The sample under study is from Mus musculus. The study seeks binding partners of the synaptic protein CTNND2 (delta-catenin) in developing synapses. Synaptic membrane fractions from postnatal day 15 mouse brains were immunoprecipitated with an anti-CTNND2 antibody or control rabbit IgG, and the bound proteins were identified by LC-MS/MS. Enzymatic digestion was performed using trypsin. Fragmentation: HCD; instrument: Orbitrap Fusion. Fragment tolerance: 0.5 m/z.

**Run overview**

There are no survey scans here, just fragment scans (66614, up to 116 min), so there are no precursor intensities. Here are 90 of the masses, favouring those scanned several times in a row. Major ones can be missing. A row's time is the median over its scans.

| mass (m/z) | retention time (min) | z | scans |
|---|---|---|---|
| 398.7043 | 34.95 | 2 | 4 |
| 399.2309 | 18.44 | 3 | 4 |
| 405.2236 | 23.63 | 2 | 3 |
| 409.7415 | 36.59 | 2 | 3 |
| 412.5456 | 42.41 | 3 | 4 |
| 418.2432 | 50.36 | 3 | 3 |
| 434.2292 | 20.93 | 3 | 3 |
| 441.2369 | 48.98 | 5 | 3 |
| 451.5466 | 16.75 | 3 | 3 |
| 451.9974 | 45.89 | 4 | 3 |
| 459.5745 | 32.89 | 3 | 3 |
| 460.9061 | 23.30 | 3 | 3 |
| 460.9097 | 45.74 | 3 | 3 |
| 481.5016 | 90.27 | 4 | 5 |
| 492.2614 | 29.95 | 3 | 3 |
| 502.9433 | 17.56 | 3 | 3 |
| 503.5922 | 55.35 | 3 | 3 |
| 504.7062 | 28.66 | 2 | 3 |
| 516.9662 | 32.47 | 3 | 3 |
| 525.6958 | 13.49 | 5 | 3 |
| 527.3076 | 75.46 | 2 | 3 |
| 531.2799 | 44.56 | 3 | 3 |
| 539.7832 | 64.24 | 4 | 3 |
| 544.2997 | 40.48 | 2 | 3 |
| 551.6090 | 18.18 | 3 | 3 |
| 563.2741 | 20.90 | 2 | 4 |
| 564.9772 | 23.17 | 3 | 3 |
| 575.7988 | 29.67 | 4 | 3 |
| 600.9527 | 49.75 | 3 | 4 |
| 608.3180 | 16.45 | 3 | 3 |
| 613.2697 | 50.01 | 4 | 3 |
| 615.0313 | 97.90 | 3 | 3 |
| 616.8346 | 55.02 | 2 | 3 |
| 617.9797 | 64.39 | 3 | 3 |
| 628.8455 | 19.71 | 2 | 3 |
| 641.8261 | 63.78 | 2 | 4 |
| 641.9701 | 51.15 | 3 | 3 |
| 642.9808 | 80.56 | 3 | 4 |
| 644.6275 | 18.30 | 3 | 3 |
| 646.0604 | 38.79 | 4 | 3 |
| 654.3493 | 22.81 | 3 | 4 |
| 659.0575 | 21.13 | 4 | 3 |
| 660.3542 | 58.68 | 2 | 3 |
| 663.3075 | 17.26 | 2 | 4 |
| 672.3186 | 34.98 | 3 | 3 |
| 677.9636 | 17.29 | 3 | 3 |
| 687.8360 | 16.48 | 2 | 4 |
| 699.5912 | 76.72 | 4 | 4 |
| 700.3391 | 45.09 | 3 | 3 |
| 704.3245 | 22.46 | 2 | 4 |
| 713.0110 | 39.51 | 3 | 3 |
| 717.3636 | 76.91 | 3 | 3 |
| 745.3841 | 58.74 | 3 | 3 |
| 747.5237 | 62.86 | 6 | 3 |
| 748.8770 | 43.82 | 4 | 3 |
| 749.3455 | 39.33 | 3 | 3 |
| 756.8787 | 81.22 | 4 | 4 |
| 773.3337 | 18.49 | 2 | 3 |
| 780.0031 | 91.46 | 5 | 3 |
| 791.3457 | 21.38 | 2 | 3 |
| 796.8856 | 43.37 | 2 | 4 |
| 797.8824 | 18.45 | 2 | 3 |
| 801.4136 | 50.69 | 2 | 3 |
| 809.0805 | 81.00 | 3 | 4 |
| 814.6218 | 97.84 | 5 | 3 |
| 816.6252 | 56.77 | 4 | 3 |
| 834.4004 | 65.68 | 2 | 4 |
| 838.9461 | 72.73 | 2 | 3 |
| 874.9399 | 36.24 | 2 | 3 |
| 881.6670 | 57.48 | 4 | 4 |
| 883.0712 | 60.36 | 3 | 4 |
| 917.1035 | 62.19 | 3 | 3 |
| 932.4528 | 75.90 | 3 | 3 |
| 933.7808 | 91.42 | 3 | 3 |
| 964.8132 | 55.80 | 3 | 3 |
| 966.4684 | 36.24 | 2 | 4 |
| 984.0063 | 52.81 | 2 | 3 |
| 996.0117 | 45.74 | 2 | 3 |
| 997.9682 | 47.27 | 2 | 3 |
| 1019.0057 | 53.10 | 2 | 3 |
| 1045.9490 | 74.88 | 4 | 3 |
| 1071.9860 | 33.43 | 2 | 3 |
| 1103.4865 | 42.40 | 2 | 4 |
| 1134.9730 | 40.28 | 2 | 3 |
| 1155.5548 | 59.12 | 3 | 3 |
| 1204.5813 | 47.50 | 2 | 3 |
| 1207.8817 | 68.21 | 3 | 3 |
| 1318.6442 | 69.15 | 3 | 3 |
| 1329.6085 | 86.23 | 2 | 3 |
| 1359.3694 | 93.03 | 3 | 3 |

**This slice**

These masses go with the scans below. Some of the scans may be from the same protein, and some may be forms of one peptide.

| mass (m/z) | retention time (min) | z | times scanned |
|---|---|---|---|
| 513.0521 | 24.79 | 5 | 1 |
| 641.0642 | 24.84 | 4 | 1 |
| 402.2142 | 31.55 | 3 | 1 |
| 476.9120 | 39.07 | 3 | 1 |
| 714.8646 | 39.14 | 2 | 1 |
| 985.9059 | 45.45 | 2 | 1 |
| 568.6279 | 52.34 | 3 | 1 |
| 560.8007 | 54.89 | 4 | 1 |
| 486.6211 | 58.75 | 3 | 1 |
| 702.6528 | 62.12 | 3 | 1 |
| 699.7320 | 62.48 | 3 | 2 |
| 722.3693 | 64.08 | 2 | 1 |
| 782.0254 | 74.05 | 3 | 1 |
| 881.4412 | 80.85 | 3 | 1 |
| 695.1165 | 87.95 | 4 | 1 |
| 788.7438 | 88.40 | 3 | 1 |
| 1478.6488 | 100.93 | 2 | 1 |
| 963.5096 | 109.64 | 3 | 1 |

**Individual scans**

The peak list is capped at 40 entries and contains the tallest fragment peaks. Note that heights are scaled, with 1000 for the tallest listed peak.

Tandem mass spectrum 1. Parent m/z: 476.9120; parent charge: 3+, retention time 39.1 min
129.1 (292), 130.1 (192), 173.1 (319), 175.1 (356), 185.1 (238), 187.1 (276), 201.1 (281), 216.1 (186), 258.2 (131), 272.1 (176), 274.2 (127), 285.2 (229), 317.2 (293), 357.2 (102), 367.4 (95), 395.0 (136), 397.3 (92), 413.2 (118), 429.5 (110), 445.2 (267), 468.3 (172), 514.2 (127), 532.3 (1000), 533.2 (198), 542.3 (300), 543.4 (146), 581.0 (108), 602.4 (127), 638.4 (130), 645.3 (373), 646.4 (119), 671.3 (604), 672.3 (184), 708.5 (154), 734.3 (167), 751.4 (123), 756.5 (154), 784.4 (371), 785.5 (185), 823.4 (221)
ID: HFQEELLSQAAR, confident, 99%
From: Vacuolar protein sorting 13D (Vps13d, B1ART2)
Peak identities:
129.1 (292) = none, 130.1 (192) = none, 173.1 (319) = none, 175.1 (356) = y1, 185.1 (238) = none, 187.1 (276) = none, 201.1 (281) = none, 216.1 (186) = none, 258.2 (131) = none, 272.1 (176) = none, 274.2 (127) = none, 285.2 (229) = b2, 317.2 (293) = y3, 357.2 (102) = none, 367.4 (95) = none, 395.0 (136) = none, 397.3 (92) = none, 413.2 (118) = b3, 429.5 (110) = none, 445.2 (267) = y4, 468.3 (172) = none, 514.2 (127) = y5-H2O or a4, 532.3 (1000) = y5, 533.2 (198) = y5 iso1, 542.3 (300) = b4, 543.4 (146) = b4 iso1, 581.0 (108) = none, 602.4 (127) = none, 638.4 (130) = none, 645.3 (373) = y6, 646.4 (119) = none, 671.3 (604) = b5, 672.3 (184) = b5 iso1, 708.5 (154) = none, 734.3 (167) = none, 751.4 (123) = none, 756.5 (154) = none, 784.4 (371) = b6, 785.5 (185) = b6 iso1, 823.4 (221) = none

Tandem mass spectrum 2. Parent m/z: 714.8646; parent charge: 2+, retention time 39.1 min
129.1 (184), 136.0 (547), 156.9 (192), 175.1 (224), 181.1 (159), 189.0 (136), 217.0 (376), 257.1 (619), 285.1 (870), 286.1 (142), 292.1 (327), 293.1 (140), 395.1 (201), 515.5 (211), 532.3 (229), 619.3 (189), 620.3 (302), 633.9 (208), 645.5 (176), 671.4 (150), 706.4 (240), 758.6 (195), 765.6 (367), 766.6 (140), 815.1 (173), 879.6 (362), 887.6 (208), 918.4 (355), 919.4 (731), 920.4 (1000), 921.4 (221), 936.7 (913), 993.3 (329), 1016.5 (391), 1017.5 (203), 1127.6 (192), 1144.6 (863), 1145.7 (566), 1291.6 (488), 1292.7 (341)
The same neutral mass as scan 1, in a different charge state and at about the same time. The peaks in common include that scan's b2, b5, y1, y5 and y6.
ID: HFQEELLSQAAR, confident, 99%
From: Vacuolar protein sorting 13D (Vps13d, B1ART2)
Peak identities:
129.1 (184) = none, 136.0 (547) = none, 156.9 (192) = none, 175.1 (224) = y1, 181.1 (159) = none, 189.0 (136) = none, 217.0 (376) = none, 257.1 (619) = a2, 285.1 (870) = b2, 286.1 (142) = none, 292.1 (327) = none, 293.1 (140) = none, 395.1 (201) = b3-H2O, 515.5 (211) = none, 532.3 (229) = y5, 619.3 (189) = none, 620.3 (302) = none, 633.9 (208) = none, 645.5 (176) = y6, 671.4 (150) = b5, 706.4 (240) = none, 758.6 (195) = y7, 765.6 (367) = none, 766.6 (140) = none, 815.1 (173) = none, 879.6 (362) = none, 887.6 (208) = y8, 918.4 (355) = none, 919.4 (731) = none, 920.4 (1000) = none, 921.4 (221) = none, 936.7 (913) = none, 993.3 (329) = none, 1016.5 (391) = y9, 1017.5 (203) = y9 iso1, 1127.6 (192) = y10-NH3, 1144.6 (863) = y10, 1145.7 (566) = y10 iso1, 1291.6 (488) = y11, 1292.7 (341) = y11 iso1

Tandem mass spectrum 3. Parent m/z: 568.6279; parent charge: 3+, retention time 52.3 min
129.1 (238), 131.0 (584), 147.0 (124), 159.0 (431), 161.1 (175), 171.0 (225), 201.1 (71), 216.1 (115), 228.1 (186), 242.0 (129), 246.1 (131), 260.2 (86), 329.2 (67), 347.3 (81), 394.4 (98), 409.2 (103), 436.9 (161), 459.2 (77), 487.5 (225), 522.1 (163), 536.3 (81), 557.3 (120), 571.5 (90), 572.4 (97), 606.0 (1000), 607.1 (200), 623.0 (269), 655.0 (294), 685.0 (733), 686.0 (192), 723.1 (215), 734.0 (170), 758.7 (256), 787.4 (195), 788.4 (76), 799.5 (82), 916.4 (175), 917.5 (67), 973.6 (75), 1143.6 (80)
ID: STASLTNLEHQIYAR, confident, 99%
From: Vacuolar protein sorting 13D (Vps13d, B1ART2)
Peak identities:
129.1 (238) = none, 131.0 (584) = none, 147.0 (124) = none, 159.0 (431) = none, 161.1 (175) = a2, 171.0 (225) = b2-H2O, 201.1 (71) = none, 216.1 (115) = none, 228.1 (186) = y2-H2O, 242.0 (129) = b3-H2O, 246.1 (131) = y2, 260.2 (86) = b3, 329.2 (67) = none, 347.3 (81) = b4, 394.4 (98) = y6^2, 409.2 (103) = y3, 436.9 (161) = none, 459.2 (77) = none, 487.5 (225) = none, 522.1 (163) = y4, 536.3 (81) = none, 557.3 (120) = none, 571.5 (90) = none, 572.4 (97) = y9^2, 606.0 (1000) = none, 607.1 (200) = none, 623.0 (269) = y10^2, 655.0 (294) = none, 685.0 (733) = none, 686.0 (192) = none, 723.1 (215) = y12^2, 734.0 (170) = none, 758.7 (256) = y13^2, 787.4 (195) = y6, 788.4 (76) = none, 799.5 (82) = none, 916.4 (175) = y7, 917.5 (67) = none, 973.6 (75) = none, 1143.6 (80) = y9

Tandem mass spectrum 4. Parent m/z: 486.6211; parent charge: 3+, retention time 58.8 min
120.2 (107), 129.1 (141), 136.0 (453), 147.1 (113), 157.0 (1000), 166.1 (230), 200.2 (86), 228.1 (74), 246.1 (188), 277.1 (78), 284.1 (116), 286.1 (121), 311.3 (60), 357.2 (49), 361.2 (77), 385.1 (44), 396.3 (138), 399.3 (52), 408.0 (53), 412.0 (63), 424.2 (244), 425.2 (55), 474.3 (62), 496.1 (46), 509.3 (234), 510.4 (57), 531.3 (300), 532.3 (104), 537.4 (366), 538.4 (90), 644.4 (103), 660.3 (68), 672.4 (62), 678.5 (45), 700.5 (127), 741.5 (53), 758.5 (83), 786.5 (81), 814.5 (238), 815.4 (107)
ID: RPGLIYNIGIDVK, confident, 99%
From: Vacuolar protein sorting 13D (Vps13d, B1ART2)
Peak identities:
120.2 (107) = none, 129.1 (141) = a1 or y1-H2O, 136.0 (453) = imm Y, 147.1 (113) = y1, 157.0 (1000) = none, 166.1 (230) = none, 200.2 (86) = none, 228.1 (74) = y2-H2O, 246.1 (188) = y2, 277.1 (78) = none, 284.1 (116) = none, 286.1 (121) = none, 311.3 (60) = b3, 357.2 (49) = none, 361.2 (77) = y3, 385.1 (44) = none, 396.3 (138) = a4, 399.3 (52) = none, 408.0 (53) = none, 412.0 (63) = none, 424.2 (244) = b4, 425.2 (55) = b4 iso1, 474.3 (62) = y4, 496.1 (46) = none, 509.3 (234) = none, 510.4 (57) = none, 531.3 (300) = y5, 532.3 (104) = y5 iso1, 537.4 (366) = b5, 538.4 (90) = b5 iso1, 644.4 (103) = y6, 660.3 (68) = none, 672.4 (62) = none, 678.5 (45) = none, 700.5 (127) = b6, 741.5 (53) = y7-NH3, 758.5 (83) = y7, 786.5 (81) = none, 814.5 (238) = b7, 815.4 (107) = b7 iso1

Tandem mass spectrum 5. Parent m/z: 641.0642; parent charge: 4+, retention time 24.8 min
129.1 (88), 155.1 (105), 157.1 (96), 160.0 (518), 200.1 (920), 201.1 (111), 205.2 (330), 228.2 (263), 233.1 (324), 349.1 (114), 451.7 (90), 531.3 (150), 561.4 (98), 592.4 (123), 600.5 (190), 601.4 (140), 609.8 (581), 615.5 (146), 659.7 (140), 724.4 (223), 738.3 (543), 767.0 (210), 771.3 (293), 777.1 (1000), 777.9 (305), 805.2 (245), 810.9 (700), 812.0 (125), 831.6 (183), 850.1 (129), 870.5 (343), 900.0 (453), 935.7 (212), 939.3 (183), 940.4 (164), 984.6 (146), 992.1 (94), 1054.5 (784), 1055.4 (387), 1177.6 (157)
ID: MTGTGMLAHEGSAVPHNPNKPSATR, confident, 99%
From: Vacuolar protein sorting 13D (Vps13d, B1ART2)
Peak identities:
129.1 (88) = none, 155.1 (105) = none, 157.1 (96) = y1-H2O, 160.0 (518) = none, 200.1 (920) = none, 201.1 (111) = none, 205.2 (330) = a2, 228.2 (263) = none, 233.1 (324) = b2, 349.1 (114) = none, 451.7 (90) = none, 531.3 (150) = y5, 561.4 (98) = y10^2, 592.4 (123) = none, 600.5 (190) = y17^3, 601.4 (140) = none, 609.8 (581) = y11^2, 615.5 (146) = none, 659.7 (140) = y12^2, 724.4 (223) = none, 738.3 (543) = y14^2, 767.0 (210) = y15^2, 771.3 (293) = none, 777.1 (1000) = y23^3, 777.9 (305) = none, 805.2 (245) = none, 810.9 (700) = y24^3, 812.0 (125) = none, 831.6 (183) = y16^2, 850.1 (129) = none, 870.5 (343) = y8, 900.0 (453) = y17^2, 935.7 (212) = y18^2, 939.3 (183) = none, 940.4 (164) = none, 984.6 (146) = y9, 992.1 (94) = y19^2, 1054.5 (784) = none, 1055.4 (387) = none, 1177.6 (157) = none

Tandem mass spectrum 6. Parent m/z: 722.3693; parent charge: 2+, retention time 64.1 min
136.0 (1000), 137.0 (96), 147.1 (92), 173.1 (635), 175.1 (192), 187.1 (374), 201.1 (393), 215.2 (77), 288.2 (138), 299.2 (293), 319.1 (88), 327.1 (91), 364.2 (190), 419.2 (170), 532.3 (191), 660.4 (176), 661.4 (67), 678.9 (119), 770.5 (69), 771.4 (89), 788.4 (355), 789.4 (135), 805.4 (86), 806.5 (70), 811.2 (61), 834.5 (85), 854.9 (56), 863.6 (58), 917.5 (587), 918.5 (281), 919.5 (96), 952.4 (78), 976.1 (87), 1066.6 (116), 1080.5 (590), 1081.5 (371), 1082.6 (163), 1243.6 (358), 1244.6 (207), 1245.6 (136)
ID: SLYYEQQLMLR, confident, 99%
From: Vacuolar protein sorting 13D (Vps13d, B1ART2)
Peak identities:
136.0 (1000) = imm Y, 137.0 (96) = none, 147.1 (92) = none, 173.1 (635) = a2, 175.1 (192) = y1, 187.1 (374) = none, 201.1 (393) = b2, 215.2 (77) = none, 288.2 (138) = y2, 299.2 (293) = none, 319.1 (88) = none, 327.1 (91) = none, 364.2 (190) = b3, 419.2 (170) = y3, 532.3 (191) = y4, 660.4 (176) = y5, 661.4 (67) = y5 iso1, 678.9 (119) = y10^2, 770.5 (69) = y6-H2O, 771.4 (89) = y6-NH3, 788.4 (355) = y6, 789.4 (135) = y6 iso1, 805.4 (86) = none, 806.5 (70) = none, 811.2 (61) = none, 834.5 (85) = none, 854.9 (56) = none, 863.6 (58) = none, 917.5 (587) = y7, 918.5 (281) = y7 iso1, 919.5 (96) = none, 952.4 (78) = none, 976.1 (87) = none, 1066.6 (116) = none, 1080.5 (590) = y8, 1081.5 (371) = y8 iso1, 1082.6 (163) = none, 1243.6 (358) = y9, 1244.6 (207) = y9 iso1, 1245.6 (136) = none

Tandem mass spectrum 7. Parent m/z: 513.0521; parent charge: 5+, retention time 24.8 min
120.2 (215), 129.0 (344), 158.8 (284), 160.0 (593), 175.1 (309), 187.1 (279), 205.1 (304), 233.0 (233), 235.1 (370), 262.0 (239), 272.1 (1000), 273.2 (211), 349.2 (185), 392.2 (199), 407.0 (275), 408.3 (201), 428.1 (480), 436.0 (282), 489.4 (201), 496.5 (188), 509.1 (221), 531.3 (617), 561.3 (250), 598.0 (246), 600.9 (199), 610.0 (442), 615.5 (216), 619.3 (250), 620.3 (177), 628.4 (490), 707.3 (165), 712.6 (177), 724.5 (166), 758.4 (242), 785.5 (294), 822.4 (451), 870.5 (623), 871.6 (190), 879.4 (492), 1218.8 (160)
Same neutral mass as scan 5, in a different charge state and at about the same time. Recurring here: scan 5's b2, y5, y8 and y11^2.
ID: MTGTGMLAHEGSAVPHNPNKPSATR, fairly confident, 90%
From: Vacuolar protein sorting 13D (Vps13d, B1ART2)
Peak identities:
120.2 (215) = none, 129.0 (344) = none, 158.8 (284) = none, 160.0 (593) = none, 175.1 (309) = y1, 187.1 (279) = none, 205.1 (304) = a2, 233.0 (233) = b2, 235.1 (370) = none, 262.0 (239) = a3, 272.1 (1000) = b3-H2O, 273.2 (211) = none, 349.2 (185) = none, 392.2 (199) = none, 407.0 (275) = none, 408.3 (201) = none, 428.1 (480) = none, 436.0 (282) = y8^2, 489.4 (201) = none, 496.5 (188) = none, 509.1 (221) = none, 531.3 (617) = y5, 561.3 (250) = y10^2 or b6-H2O, 598.0 (246) = none, 600.9 (199) = none, 610.0 (442) = y11^2, 615.5 (216) = none, 619.3 (250) = none, 620.3 (177) = none, 628.4 (490) = none, 707.3 (165) = none, 712.6 (177) = none, 724.5 (166) = y21^3, 758.4 (242) = none, 785.5 (294) = none, 822.4 (451) = none, 870.5 (623) = y8, 871.6 (190) = y8 iso1, 879.4 (492) = none, 1218.8 (160) = y11

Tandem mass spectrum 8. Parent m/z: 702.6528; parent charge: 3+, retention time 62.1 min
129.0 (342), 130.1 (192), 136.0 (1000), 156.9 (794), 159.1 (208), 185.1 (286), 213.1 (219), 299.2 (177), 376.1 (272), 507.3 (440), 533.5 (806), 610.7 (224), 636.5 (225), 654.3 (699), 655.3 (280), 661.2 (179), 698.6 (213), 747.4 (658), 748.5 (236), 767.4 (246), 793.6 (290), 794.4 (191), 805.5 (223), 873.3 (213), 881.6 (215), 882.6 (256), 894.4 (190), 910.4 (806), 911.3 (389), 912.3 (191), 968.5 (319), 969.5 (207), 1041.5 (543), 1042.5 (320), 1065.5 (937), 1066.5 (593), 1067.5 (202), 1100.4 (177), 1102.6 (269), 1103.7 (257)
ID: KENYPDYMPSNIFSDSAK, fairly confident, 90%
From: Vacuolar protein sorting 13D (Vps13d, B1ART2)
Peak identities:
129.0 (342) = y1-H2O, 130.1 (192) = none, 136.0 (1000) = imm Y, 156.9 (794) = none, 159.1 (208) = none, 185.1 (286) = none, 213.1 (219) = none, 299.2 (177) = none, 376.1 (272) = none, 507.3 (440) = y5, 533.5 (806) = y10^2, 610.7 (224) = none, 636.5 (225) = none, 654.3 (699) = y6, 655.3 (280) = y6 iso1, 661.2 (179) = none, 698.6 (213) = none, 747.4 (658) = b6, 748.5 (236) = b6 iso1, 767.4 (246) = y7, 793.6 (290) = none, 794.4 (191) = none, 805.5 (223) = none, 873.3 (213) = none, 881.6 (215) = y8, 882.6 (256) = none, 894.4 (190) = none, 910.4 (806) = b7, 911.3 (389) = b7 iso1, 912.3 (191) = none, 968.5 (319) = y9, 969.5 (207) = y9 iso1, 1041.5 (543) = b8, 1042.5 (320) = b8 iso1, 1065.5 (937) = y10, 1066.5 (593) = y10 iso1, 1067.5 (202) = none, 1100.4 (177) = none, 1102.6 (269) = none, 1103.7 (257) = none

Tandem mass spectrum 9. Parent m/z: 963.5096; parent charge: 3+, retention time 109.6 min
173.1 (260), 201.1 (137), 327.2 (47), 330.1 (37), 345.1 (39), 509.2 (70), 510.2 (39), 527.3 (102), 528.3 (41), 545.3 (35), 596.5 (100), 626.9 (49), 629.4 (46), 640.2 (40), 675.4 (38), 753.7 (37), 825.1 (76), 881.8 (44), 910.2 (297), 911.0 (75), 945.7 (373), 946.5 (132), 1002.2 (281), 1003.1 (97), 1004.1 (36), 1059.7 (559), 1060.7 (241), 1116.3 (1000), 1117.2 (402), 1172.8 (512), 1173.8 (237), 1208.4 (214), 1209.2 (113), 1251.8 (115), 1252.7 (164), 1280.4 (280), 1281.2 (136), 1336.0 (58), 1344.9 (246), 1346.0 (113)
ID: SIEGSAILDIAGLAAVTDNRYEPLMLR, confident, 99%
From: Vacuolar protein sorting 13D (Vps13d, B1ART2)
Peak identities:
173.1 (260) = a2, 201.1 (137) = b2, 327.2 (47) = none, 330.1 (37) = b3, 345.1 (39) = none, 509.2 (70) = none, 510.2 (39) = none, 527.3 (102) = b6-H2O, 528.3 (41) = b6-H2O iso1, 545.3 (35) = b6, 596.5 (100) = y9^2, 626.9 (49) = none, 629.4 (46) = y5, 640.2 (40) = b7-H2O, 675.4 (38) = none, 753.7 (37) = none, 825.1 (76) = y14^2, 881.8 (44) = y15^2, 910.2 (297) = y16^2, 911.0 (75) = none, 945.7 (373) = y17^2, 946.5 (132) = none, 1002.2 (281) = y18^2, 1003.1 (97) = none, 1004.1 (36) = none, 1059.7 (559) = y19^2, 1060.7 (241) = none, 1116.3 (1000) = y20^2, 1117.2 (402) = none, 1172.8 (512) = y21^2, 1173.8 (237) = none, 1208.4 (214) = y22^2, 1209.2 (113) = none, 1251.8 (115) = y23^2, 1252.7 (164) = none, 1280.4 (280) = y24^2, 1281.2 (136) = none, 1336.0 (58) = none, 1344.9 (246) = y25^2, 1346.0 (113) = none

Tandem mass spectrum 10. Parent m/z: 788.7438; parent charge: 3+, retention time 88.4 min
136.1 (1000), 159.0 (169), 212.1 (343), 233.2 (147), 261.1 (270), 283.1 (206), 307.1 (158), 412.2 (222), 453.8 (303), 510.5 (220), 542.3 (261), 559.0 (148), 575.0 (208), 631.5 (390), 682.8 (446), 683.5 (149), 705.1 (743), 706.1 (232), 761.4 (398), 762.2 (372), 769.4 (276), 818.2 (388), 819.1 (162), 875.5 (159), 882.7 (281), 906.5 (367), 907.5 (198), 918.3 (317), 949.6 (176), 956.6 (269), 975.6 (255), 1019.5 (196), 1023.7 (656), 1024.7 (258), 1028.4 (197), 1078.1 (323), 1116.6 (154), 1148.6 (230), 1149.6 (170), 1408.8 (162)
ID: GGSERETTGIQIWSEVFLINK, fairly confident, 90%
From: Atlastin-1 (Atl1, Q8BH66)
Peak identities:
136.1 (1000) = none, 159.0 (169) = imm W, 212.1 (343) = none, 233.2 (147) = none, 261.1 (270) = y2, 283.1 (206) = none, 307.1 (158) = none, 412.2 (222) = none, 453.8 (303) = none, 510.5 (220) = none, 542.3 (261) = none, 559.0 (148) = b11^2, 575.0 (208) = none, 631.5 (390) = none, 682.8 (446) = none, 683.5 (149) = none, 705.1 (743) = none, 706.1 (232) = none, 761.4 (398) = none, 762.2 (372) = none, 769.4 (276) = none, 818.2 (388) = b8, 819.1 (162) = b8 iso1, 875.5 (159) = b9, 882.7 (281) = none, 906.5 (367) = none, 907.5 (198) = none, 918.3 (317) = none, 949.6 (176) = y8, 956.6 (269) = none, 975.6 (255) = none, 1019.5 (196) = none, 1023.7 (656) = none, 1024.7 (258) = none, 1028.4 (197) = none, 1078.1 (323) = none, 1116.6 (154) = b11, 1148.6 (230) = none, 1149.6 (170) = none, 1408.8 (162) = none

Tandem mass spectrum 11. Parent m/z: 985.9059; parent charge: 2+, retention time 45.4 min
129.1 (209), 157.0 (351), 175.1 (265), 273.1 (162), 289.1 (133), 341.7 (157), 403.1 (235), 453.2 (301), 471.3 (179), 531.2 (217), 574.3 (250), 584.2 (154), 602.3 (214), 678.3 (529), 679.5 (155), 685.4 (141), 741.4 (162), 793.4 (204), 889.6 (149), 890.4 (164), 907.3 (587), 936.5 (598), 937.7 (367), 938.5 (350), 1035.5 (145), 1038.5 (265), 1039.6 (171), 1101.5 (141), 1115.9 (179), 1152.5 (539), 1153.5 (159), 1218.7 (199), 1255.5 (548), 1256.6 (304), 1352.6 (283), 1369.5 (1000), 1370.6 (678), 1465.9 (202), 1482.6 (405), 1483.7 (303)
ID: GAGSSEINCNMNDFQNNR, confident, 99%
From: Vacuolar protein sorting 13D (Vps13d, B1ART2)
Peak identities:
129.1 (209) = b2, 157.0 (351) = none, 175.1 (265) = y1, 273.1 (162) = b4, 289.1 (133) = y2, 341.7 (157) = none, 403.1 (235) = y3, 453.2 (301) = none, 471.3 (179) = b6-H2O, 531.2 (217) = y4, 574.3 (250) = a7, 584.2 (154) = b7-H2O, 602.3 (214) = b7, 678.3 (529) = y5, 679.5 (155) = none, 685.4 (141) = y11^2, 741.4 (162) = none, 793.4 (204) = y6, 889.6 (149) = none, 890.4 (164) = y7-NH3, 907.3 (587) = y7, 936.5 (598) = none, 937.7 (367) = none, 938.5 (350) = none, 1035.5 (145) = none, 1038.5 (265) = y8, 1039.6 (171) = y8 iso1, 1101.5 (141) = none, 1115.9 (179) = none, 1152.5 (539) = y9, 1153.5 (159) = y9 iso1, 1218.7 (199) = none, 1255.5 (548) = y10, 1256.6 (304) = y10 iso1, 1352.6 (283) = y11-NH3, 1369.5 (1000) = y11, 1370.6 (678) = y11 iso1, 1465.9 (202) = none, 1482.6 (405) = y12, 1483.7 (303) = y12 iso1

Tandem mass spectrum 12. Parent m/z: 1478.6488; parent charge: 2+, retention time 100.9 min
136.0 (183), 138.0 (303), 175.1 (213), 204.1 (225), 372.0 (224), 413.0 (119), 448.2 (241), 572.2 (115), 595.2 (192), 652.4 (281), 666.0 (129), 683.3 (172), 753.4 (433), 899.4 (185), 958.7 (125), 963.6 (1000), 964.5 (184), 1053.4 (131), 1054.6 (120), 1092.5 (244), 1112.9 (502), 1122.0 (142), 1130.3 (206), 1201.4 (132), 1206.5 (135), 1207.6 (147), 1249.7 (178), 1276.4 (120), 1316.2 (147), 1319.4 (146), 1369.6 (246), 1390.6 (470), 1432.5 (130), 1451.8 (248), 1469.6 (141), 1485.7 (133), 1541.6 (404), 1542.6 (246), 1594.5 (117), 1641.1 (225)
ID: YMYNQESVDWVGDYNEPLTGFSWR, confident, 99%
From: Atlastin-1 (Atl1, Q8BH66)
Peak identities:
136.0 (183) = none, 138.0 (303) = none, 175.1 (213) = y1, 204.1 (225) = none, 372.0 (224) = none, 413.0 (119) = none, 448.2 (241) = y3, 572.2 (115) = b4, 595.2 (192) = y4, 652.4 (281) = y5, 666.0 (129) = none, 683.3 (172) = b5-NH3, 753.4 (433) = y6, 899.4 (185) = b7-NH3, 958.7 (125) = none, 963.6 (1000) = y8, 964.5 (184) = y8 iso1, 1053.4 (131) = none, 1054.6 (120) = none, 1092.5 (244) = y9, 1112.9 (502) = none, 1122.0 (142) = none, 1130.3 (206) = b9, 1201.4 (132) = none, 1206.5 (135) = y10, 1207.6 (147) = none, 1249.7 (178) = none, 1276.4 (120) = none, 1316.2 (147) = b10, 1319.4 (146) = none, 1369.6 (246) = y11, 1390.6 (470) = none, 1432.5 (130) = none, 1451.8 (248) = none, 1469.6 (141) = prec-H2O^2, 1485.7 (133) = none, 1541.6 (404) = y13, 1542.6 (246) = y13 iso1, 1594.5 (117) = none, 1641.1 (225) = none

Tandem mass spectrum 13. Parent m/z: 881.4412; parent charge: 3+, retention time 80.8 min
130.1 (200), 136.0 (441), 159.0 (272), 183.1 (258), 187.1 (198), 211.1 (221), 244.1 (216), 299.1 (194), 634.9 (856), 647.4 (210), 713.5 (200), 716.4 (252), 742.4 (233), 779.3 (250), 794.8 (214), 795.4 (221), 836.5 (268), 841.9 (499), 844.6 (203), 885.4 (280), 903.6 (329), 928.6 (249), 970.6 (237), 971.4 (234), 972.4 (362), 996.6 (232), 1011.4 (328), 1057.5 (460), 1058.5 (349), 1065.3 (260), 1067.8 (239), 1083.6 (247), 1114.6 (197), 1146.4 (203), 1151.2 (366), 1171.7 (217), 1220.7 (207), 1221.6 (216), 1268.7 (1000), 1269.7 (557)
ID: GQGTANPNGYISTLPGSSVVFHWPR, fairly confident, 90%
From: Vacuolar protein sorting 13D (Vps13d, B1ART2)
Peak identities:
130.1 (200) = none, 136.0 (441) = imm Y, 159.0 (272) = imm W, 183.1 (258) = none, 187.1 (198) = none, 211.1 (221) = none, 244.1 (216) = none, 299.1 (194) = none, 634.9 (856) = y11^2 or y17^3, 647.4 (210) = none, 713.5 (200) = none, 716.4 (252) = none, 742.4 (233) = y5, 779.3 (250) = b9-H2O, 794.8 (214) = none, 795.4 (221) = none, 836.5 (268) = none, 841.9 (499) = y15^2, 844.6 (203) = none, 885.4 (280) = none, 903.6 (329) = none, 928.6 (249) = none, 970.6 (237) = none, 971.4 (234) = none, 972.4 (362) = none, 996.6 (232) = none, 1011.4 (328) = none, 1057.5 (460) = y19^2, 1058.5 (349) = none, 1065.3 (260) = none, 1067.8 (239) = none, 1083.6 (247) = none, 1114.6 (197) = y9, 1146.4 (203) = none, 1151.2 (366) = none, 1171.7 (217) = y10, 1220.7 (207) = none, 1221.6 (216) = none, 1268.7 (1000) = y11, 1269.7 (557) = y11 iso1

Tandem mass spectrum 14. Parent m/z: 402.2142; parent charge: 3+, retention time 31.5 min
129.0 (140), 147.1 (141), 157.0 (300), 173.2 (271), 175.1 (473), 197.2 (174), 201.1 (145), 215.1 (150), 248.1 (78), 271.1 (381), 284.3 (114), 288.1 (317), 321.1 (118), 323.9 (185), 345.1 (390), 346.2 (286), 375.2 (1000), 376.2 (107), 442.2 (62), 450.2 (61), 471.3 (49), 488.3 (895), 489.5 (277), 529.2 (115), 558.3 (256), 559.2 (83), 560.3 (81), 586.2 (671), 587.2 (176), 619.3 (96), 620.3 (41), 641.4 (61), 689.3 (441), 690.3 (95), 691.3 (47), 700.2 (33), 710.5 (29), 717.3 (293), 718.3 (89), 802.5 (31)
ID: MRPGSGMLSIR, confident, 99%
From: Vacuolar protein sorting 13D (Vps13d, B1ART2)
Peak identities:
129.0 (140) = none, 147.1 (141) = none, 157.0 (300) = y1-H2O, 173.2 (271) = none, 175.1 (473) = y1, 197.2 (174) = none, 201.1 (145) = none, 215.1 (150) = none, 248.1 (78) = none, 271.1 (381) = none, 284.3 (114) = none, 288.1 (317) = y2 or b2, 321.1 (118) = none, 323.9 (185) = none, 345.1 (390) = none, 346.2 (286) = none, 375.2 (1000) = y3, 376.2 (107) = y3 iso1, 442.2 (62) = b4, 450.2 (61) = none, 471.3 (49) = y4-NH3, 488.3 (895) = y4, 489.5 (277) = y4 iso1, 529.2 (115) = b5, 558.3 (256) = none, 559.2 (83) = none, 560.3 (81) = none, 586.2 (671) = b6, 587.2 (176) = b6 iso1, 619.3 (96) = y5, 620.3 (41) = y5 iso1, 641.4 (61) = none, 689.3 (441) = none, 690.3 (95) = none, 691.3 (47) = none, 700.2 (33) = b7-NH3, 710.5 (29) = none, 717.3 (293) = b7, 718.3 (89) = b7 iso1, 802.5 (31) = none

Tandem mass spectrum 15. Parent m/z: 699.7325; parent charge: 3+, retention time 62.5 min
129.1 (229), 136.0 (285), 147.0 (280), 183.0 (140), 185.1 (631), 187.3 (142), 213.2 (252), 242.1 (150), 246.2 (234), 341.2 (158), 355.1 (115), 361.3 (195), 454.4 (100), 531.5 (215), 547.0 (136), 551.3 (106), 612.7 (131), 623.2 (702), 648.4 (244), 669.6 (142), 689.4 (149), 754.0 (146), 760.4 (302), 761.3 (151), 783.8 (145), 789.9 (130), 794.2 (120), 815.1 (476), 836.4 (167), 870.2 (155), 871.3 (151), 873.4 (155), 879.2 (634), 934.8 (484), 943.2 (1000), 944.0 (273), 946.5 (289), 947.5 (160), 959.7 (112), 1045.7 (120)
Compared with scan 4, the neutral mass is about 639.33 Da heavier. Shared peaks include that scan's y1, y2, y3 and y5.
ID: VIQQGNRPGLIYNIGIDVK, fairly confident, 90%
From: Vacuolar protein sorting 13D (Vps13d, B1ART2)
Peak identities:
129.1 (229) = y1-H2O, 136.0 (285) = imm Y, 147.0 (280) = y1, 183.0 (140) = none, 185.1 (631) = a2, 187.3 (142) = none, 213.2 (252) = b2, 242.1 (150) = none, 246.2 (234) = y2, 341.2 (158) = b3, 355.1 (115) = none, 361.3 (195) = y3, 454.4 (100) = none, 531.5 (215) = y5, 547.0 (136) = none, 551.3 (106) = none, 612.7 (131) = none, 623.2 (702) = none, 648.4 (244) = none, 669.6 (142) = none, 689.4 (149) = none, 754.0 (146) = none, 760.4 (302) = none, 761.3 (151) = none, 783.8 (145) = none, 789.9 (130) = none, 794.2 (120) = none, 815.1 (476) = y15^2, 836.4 (167) = none, 870.2 (155) = y16-H2O^2, 871.3 (151) = none, 873.4 (155) = none, 879.2 (634) = y16^2, 934.8 (484) = none, 943.2 (1000) = y17^2, 944.0 (273) = none, 946.5 (289) = none, 947.5 (160) = none, 959.7 (112) = none, 1045.7 (120) = none

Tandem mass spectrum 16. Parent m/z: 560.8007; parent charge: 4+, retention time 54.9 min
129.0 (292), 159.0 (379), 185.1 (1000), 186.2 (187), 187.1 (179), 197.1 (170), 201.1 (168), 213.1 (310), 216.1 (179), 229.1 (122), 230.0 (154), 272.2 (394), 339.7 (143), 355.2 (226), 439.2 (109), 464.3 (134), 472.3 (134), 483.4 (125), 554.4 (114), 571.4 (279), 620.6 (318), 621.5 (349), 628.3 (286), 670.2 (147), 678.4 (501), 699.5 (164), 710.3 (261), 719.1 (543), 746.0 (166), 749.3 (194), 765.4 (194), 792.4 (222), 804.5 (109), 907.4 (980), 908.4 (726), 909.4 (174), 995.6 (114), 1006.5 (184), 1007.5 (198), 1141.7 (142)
ID: IDNFSKVPVVFTQHGVAEPR, confident, 99%
From: Vacuolar protein sorting 13D (Vps13d, B1ART2)
Peak identities:
129.0 (292) = none, 159.0 (379) = none, 185.1 (1000) = none, 186.2 (187) = none, 187.1 (179) = none, 197.1 (170) = none, 201.1 (168) = a2 or y3^2, 213.1 (310) = none, 216.1 (179) = none, 229.1 (122) = b2, 230.0 (154) = none, 272.2 (394) = y2, 339.7 (143) = none, 355.2 (226) = none, 439.2 (109) = none, 464.3 (134) = none, 472.3 (134) = y4, 483.4 (125) = none, 554.4 (114) = y5-NH3, 571.4 (279) = y5, 620.6 (318) = y11^2, 621.5 (349) = none, 628.3 (286) = y6, 670.2 (147) = y12^2, 678.4 (501) = none, 699.5 (164) = none, 710.3 (261) = none, 719.1 (543) = y13^2, 746.0 (166) = none, 749.3 (194) = none, 765.4 (194) = y7, 792.4 (222) = none, 804.5 (109) = b7, 907.4 (980) = none, 908.4 (726) = none, 909.4 (174) = none, 995.6 (114) = none, 1006.5 (184) = y18^2, 1007.5 (198) = none, 1141.7 (142) = y10

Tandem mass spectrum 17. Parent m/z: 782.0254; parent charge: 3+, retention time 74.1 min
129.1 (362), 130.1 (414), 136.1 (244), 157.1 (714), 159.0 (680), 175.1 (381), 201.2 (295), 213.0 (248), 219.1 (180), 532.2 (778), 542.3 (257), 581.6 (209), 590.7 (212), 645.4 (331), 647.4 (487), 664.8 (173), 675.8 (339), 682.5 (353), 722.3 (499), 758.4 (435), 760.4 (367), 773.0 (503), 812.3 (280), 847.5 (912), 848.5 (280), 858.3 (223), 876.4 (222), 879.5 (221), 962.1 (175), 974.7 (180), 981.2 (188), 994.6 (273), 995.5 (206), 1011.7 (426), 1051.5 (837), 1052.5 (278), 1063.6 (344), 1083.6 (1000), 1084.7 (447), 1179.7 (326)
ID: GIHPEGMPGWCQGFSLDGGSGVR, fairly confident, 90%
From: Vacuolar protein sorting 13D (Vps13d, B1ART2)
Peak identities:
129.1 (362) = none, 130.1 (414) = none, 136.1 (244) = none, 157.1 (714) = y1-H2O, 159.0 (680) = imm W, 175.1 (381) = y1, 201.2 (295) = none, 213.0 (248) = none, 219.1 (180) = none, 532.2 (778) = y6, 542.3 (257) = none, 581.6 (209) = none, 590.7 (212) = y12^2, 645.4 (331) = none, 647.4 (487) = y7 or b12^2, 664.8 (173) = none, 675.8 (339) = b13^2, 682.5 (353) = none, 722.3 (499) = b7, 758.4 (435) = none, 760.4 (367) = y8, 773.0 (503) = none, 812.3 (280) = y16^2, 847.5 (912) = y9, 848.5 (280) = y9 iso1, 858.3 (223) = b9-H2O, 876.4 (222) = b9, 879.5 (221) = none, 962.1 (175) = none, 974.7 (180) = none, 981.2 (188) = none, 994.6 (273) = y10, 995.5 (206) = y10 iso1, 1011.7 (426) = none, 1051.5 (837) = y11, 1052.5 (278) = y11 iso1, 1063.6 (344) = none, 1083.6 (1000) = none, 1084.7 (447) = none, 1179.7 (326) = none

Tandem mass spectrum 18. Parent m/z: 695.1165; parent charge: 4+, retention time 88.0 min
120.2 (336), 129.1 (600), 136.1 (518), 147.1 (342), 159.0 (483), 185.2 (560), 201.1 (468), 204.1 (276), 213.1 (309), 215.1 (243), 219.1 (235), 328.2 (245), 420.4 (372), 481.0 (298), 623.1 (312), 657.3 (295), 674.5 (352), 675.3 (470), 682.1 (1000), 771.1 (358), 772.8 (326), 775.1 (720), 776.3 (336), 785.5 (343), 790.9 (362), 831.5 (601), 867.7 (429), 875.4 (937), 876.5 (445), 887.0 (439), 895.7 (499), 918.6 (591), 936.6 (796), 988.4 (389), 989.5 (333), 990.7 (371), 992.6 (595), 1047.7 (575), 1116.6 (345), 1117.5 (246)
Against scan 10, this peptide measures about 413.23 Da heavier. The peaks in common include scan 10's b9 and b11. Moved by the same mass: scan 10's y2 to 674.5 (y6 here).
ID: GGSERETTGIQIWSEVFLINKLDGK, fairly confident, 90%
From: Atlastin-1 (Atl1, Q8BH66)
Peak identities:
120.2 (336) = imm F, 129.1 (600) = y1-H2O, 136.1 (518) = none, 147.1 (342) = y1, 159.0 (483) = imm W, 185.2 (560) = none, 201.1 (468) = none, 204.1 (276) = y2, 213.1 (309) = none, 215.1 (243) = none, 219.1 (235) = none, 328.2 (245) = none, 420.4 (372) = none, 481.0 (298) = none, 623.1 (312) = none, 657.3 (295) = y6-NH3, 674.5 (352) = y6, 675.3 (470) = none, 682.1 (1000) = y12^2, 771.1 (358) = none, 772.8 (326) = none, 775.1 (720) = y13^2, 776.3 (336) = none, 785.5 (343) = none, 790.9 (362) = none, 831.5 (601) = y14^2, 867.7 (429) = none, 875.4 (937) = b9, 876.5 (445) = b9 iso1, 887.0 (439) = none, 895.7 (499) = y15^2, 918.6 (591) = none, 936.6 (796) = none, 988.4 (389) = b10, 989.5 (333) = none, 990.7 (371) = none, 992.6 (595) = none, 1047.7 (575) = y9, 1116.6 (345) = b11, 1117.5 (246) = b11 iso1

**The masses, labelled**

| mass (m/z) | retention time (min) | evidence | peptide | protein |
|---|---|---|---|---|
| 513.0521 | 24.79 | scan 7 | MTGTGMLAHEGSAVPHNPNKPSATR | Vps13d |
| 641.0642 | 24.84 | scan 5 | MTGTGMLAHEGSAVPHNPNKPSATR | Vps13d |
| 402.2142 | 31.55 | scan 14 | MRPGSGMLSIR | Vps13d |
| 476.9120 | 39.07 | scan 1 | HFQEELLSQAAR | Vps13d |
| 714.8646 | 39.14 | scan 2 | HFQEELLSQAAR | Vps13d |
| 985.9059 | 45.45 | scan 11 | GAGSSEINCNMNDFQNNR | Vps13d |
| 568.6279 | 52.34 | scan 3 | STASLTNLEHQIYAR | Vps13d |
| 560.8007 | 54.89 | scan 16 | IDNFSKVPVVFTQHGVAEPR | Vps13d |
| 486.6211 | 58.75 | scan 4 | RPGLIYNIGIDVK | Vps13d |
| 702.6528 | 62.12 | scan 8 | KENYPDYMPSNIFSDSAK | Vps13d |
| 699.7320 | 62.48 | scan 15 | VIQQGNRPGLIYNIGIDVK | Vps13d |
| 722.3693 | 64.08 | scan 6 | SLYYEQQLMLR | Vps13d |
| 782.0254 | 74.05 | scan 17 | GIHPEGMPGWCQGFSLDGGSGVR | Vps13d |
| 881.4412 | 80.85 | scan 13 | GQGTANPNGYISTLPGSSVVFHWPR | Vps13d |
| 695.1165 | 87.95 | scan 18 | GGSERETTGIQIWSEVFLINKLDGK | Atl1 |
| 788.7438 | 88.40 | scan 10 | GGSERETTGIQIWSEVFLINK | Atl1 |
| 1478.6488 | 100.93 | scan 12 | YMYNQESVDWVGDYNEPLTGFSWR | Atl1 |
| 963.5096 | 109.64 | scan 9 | SIEGSAILDIAGLAAVTDNRYEPLMLR | Vps13d |

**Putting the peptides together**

- Scans 1, 2, 3, 4, 5, 6, 7, 8, 9, 11, 13, 14, 15, 16 and 17: 13 peptides of Vacuolar protein sorting 13D (Vps13d, B1ART2). These scans cover residues 2862-2876, 3152-3169, 3342-3364, 3368-3386, 3424-3448, 3520-3539, 3569-3586, 3651-3702, 3770-3780, 4054-4065 and 4368-4378 of its 4390 residues.
- Scans 10, 12 and 18: 3 peptides of Atlastin-1 (Atl1, Q8BH66). These scans cover residues 90-138 of its 558 residues.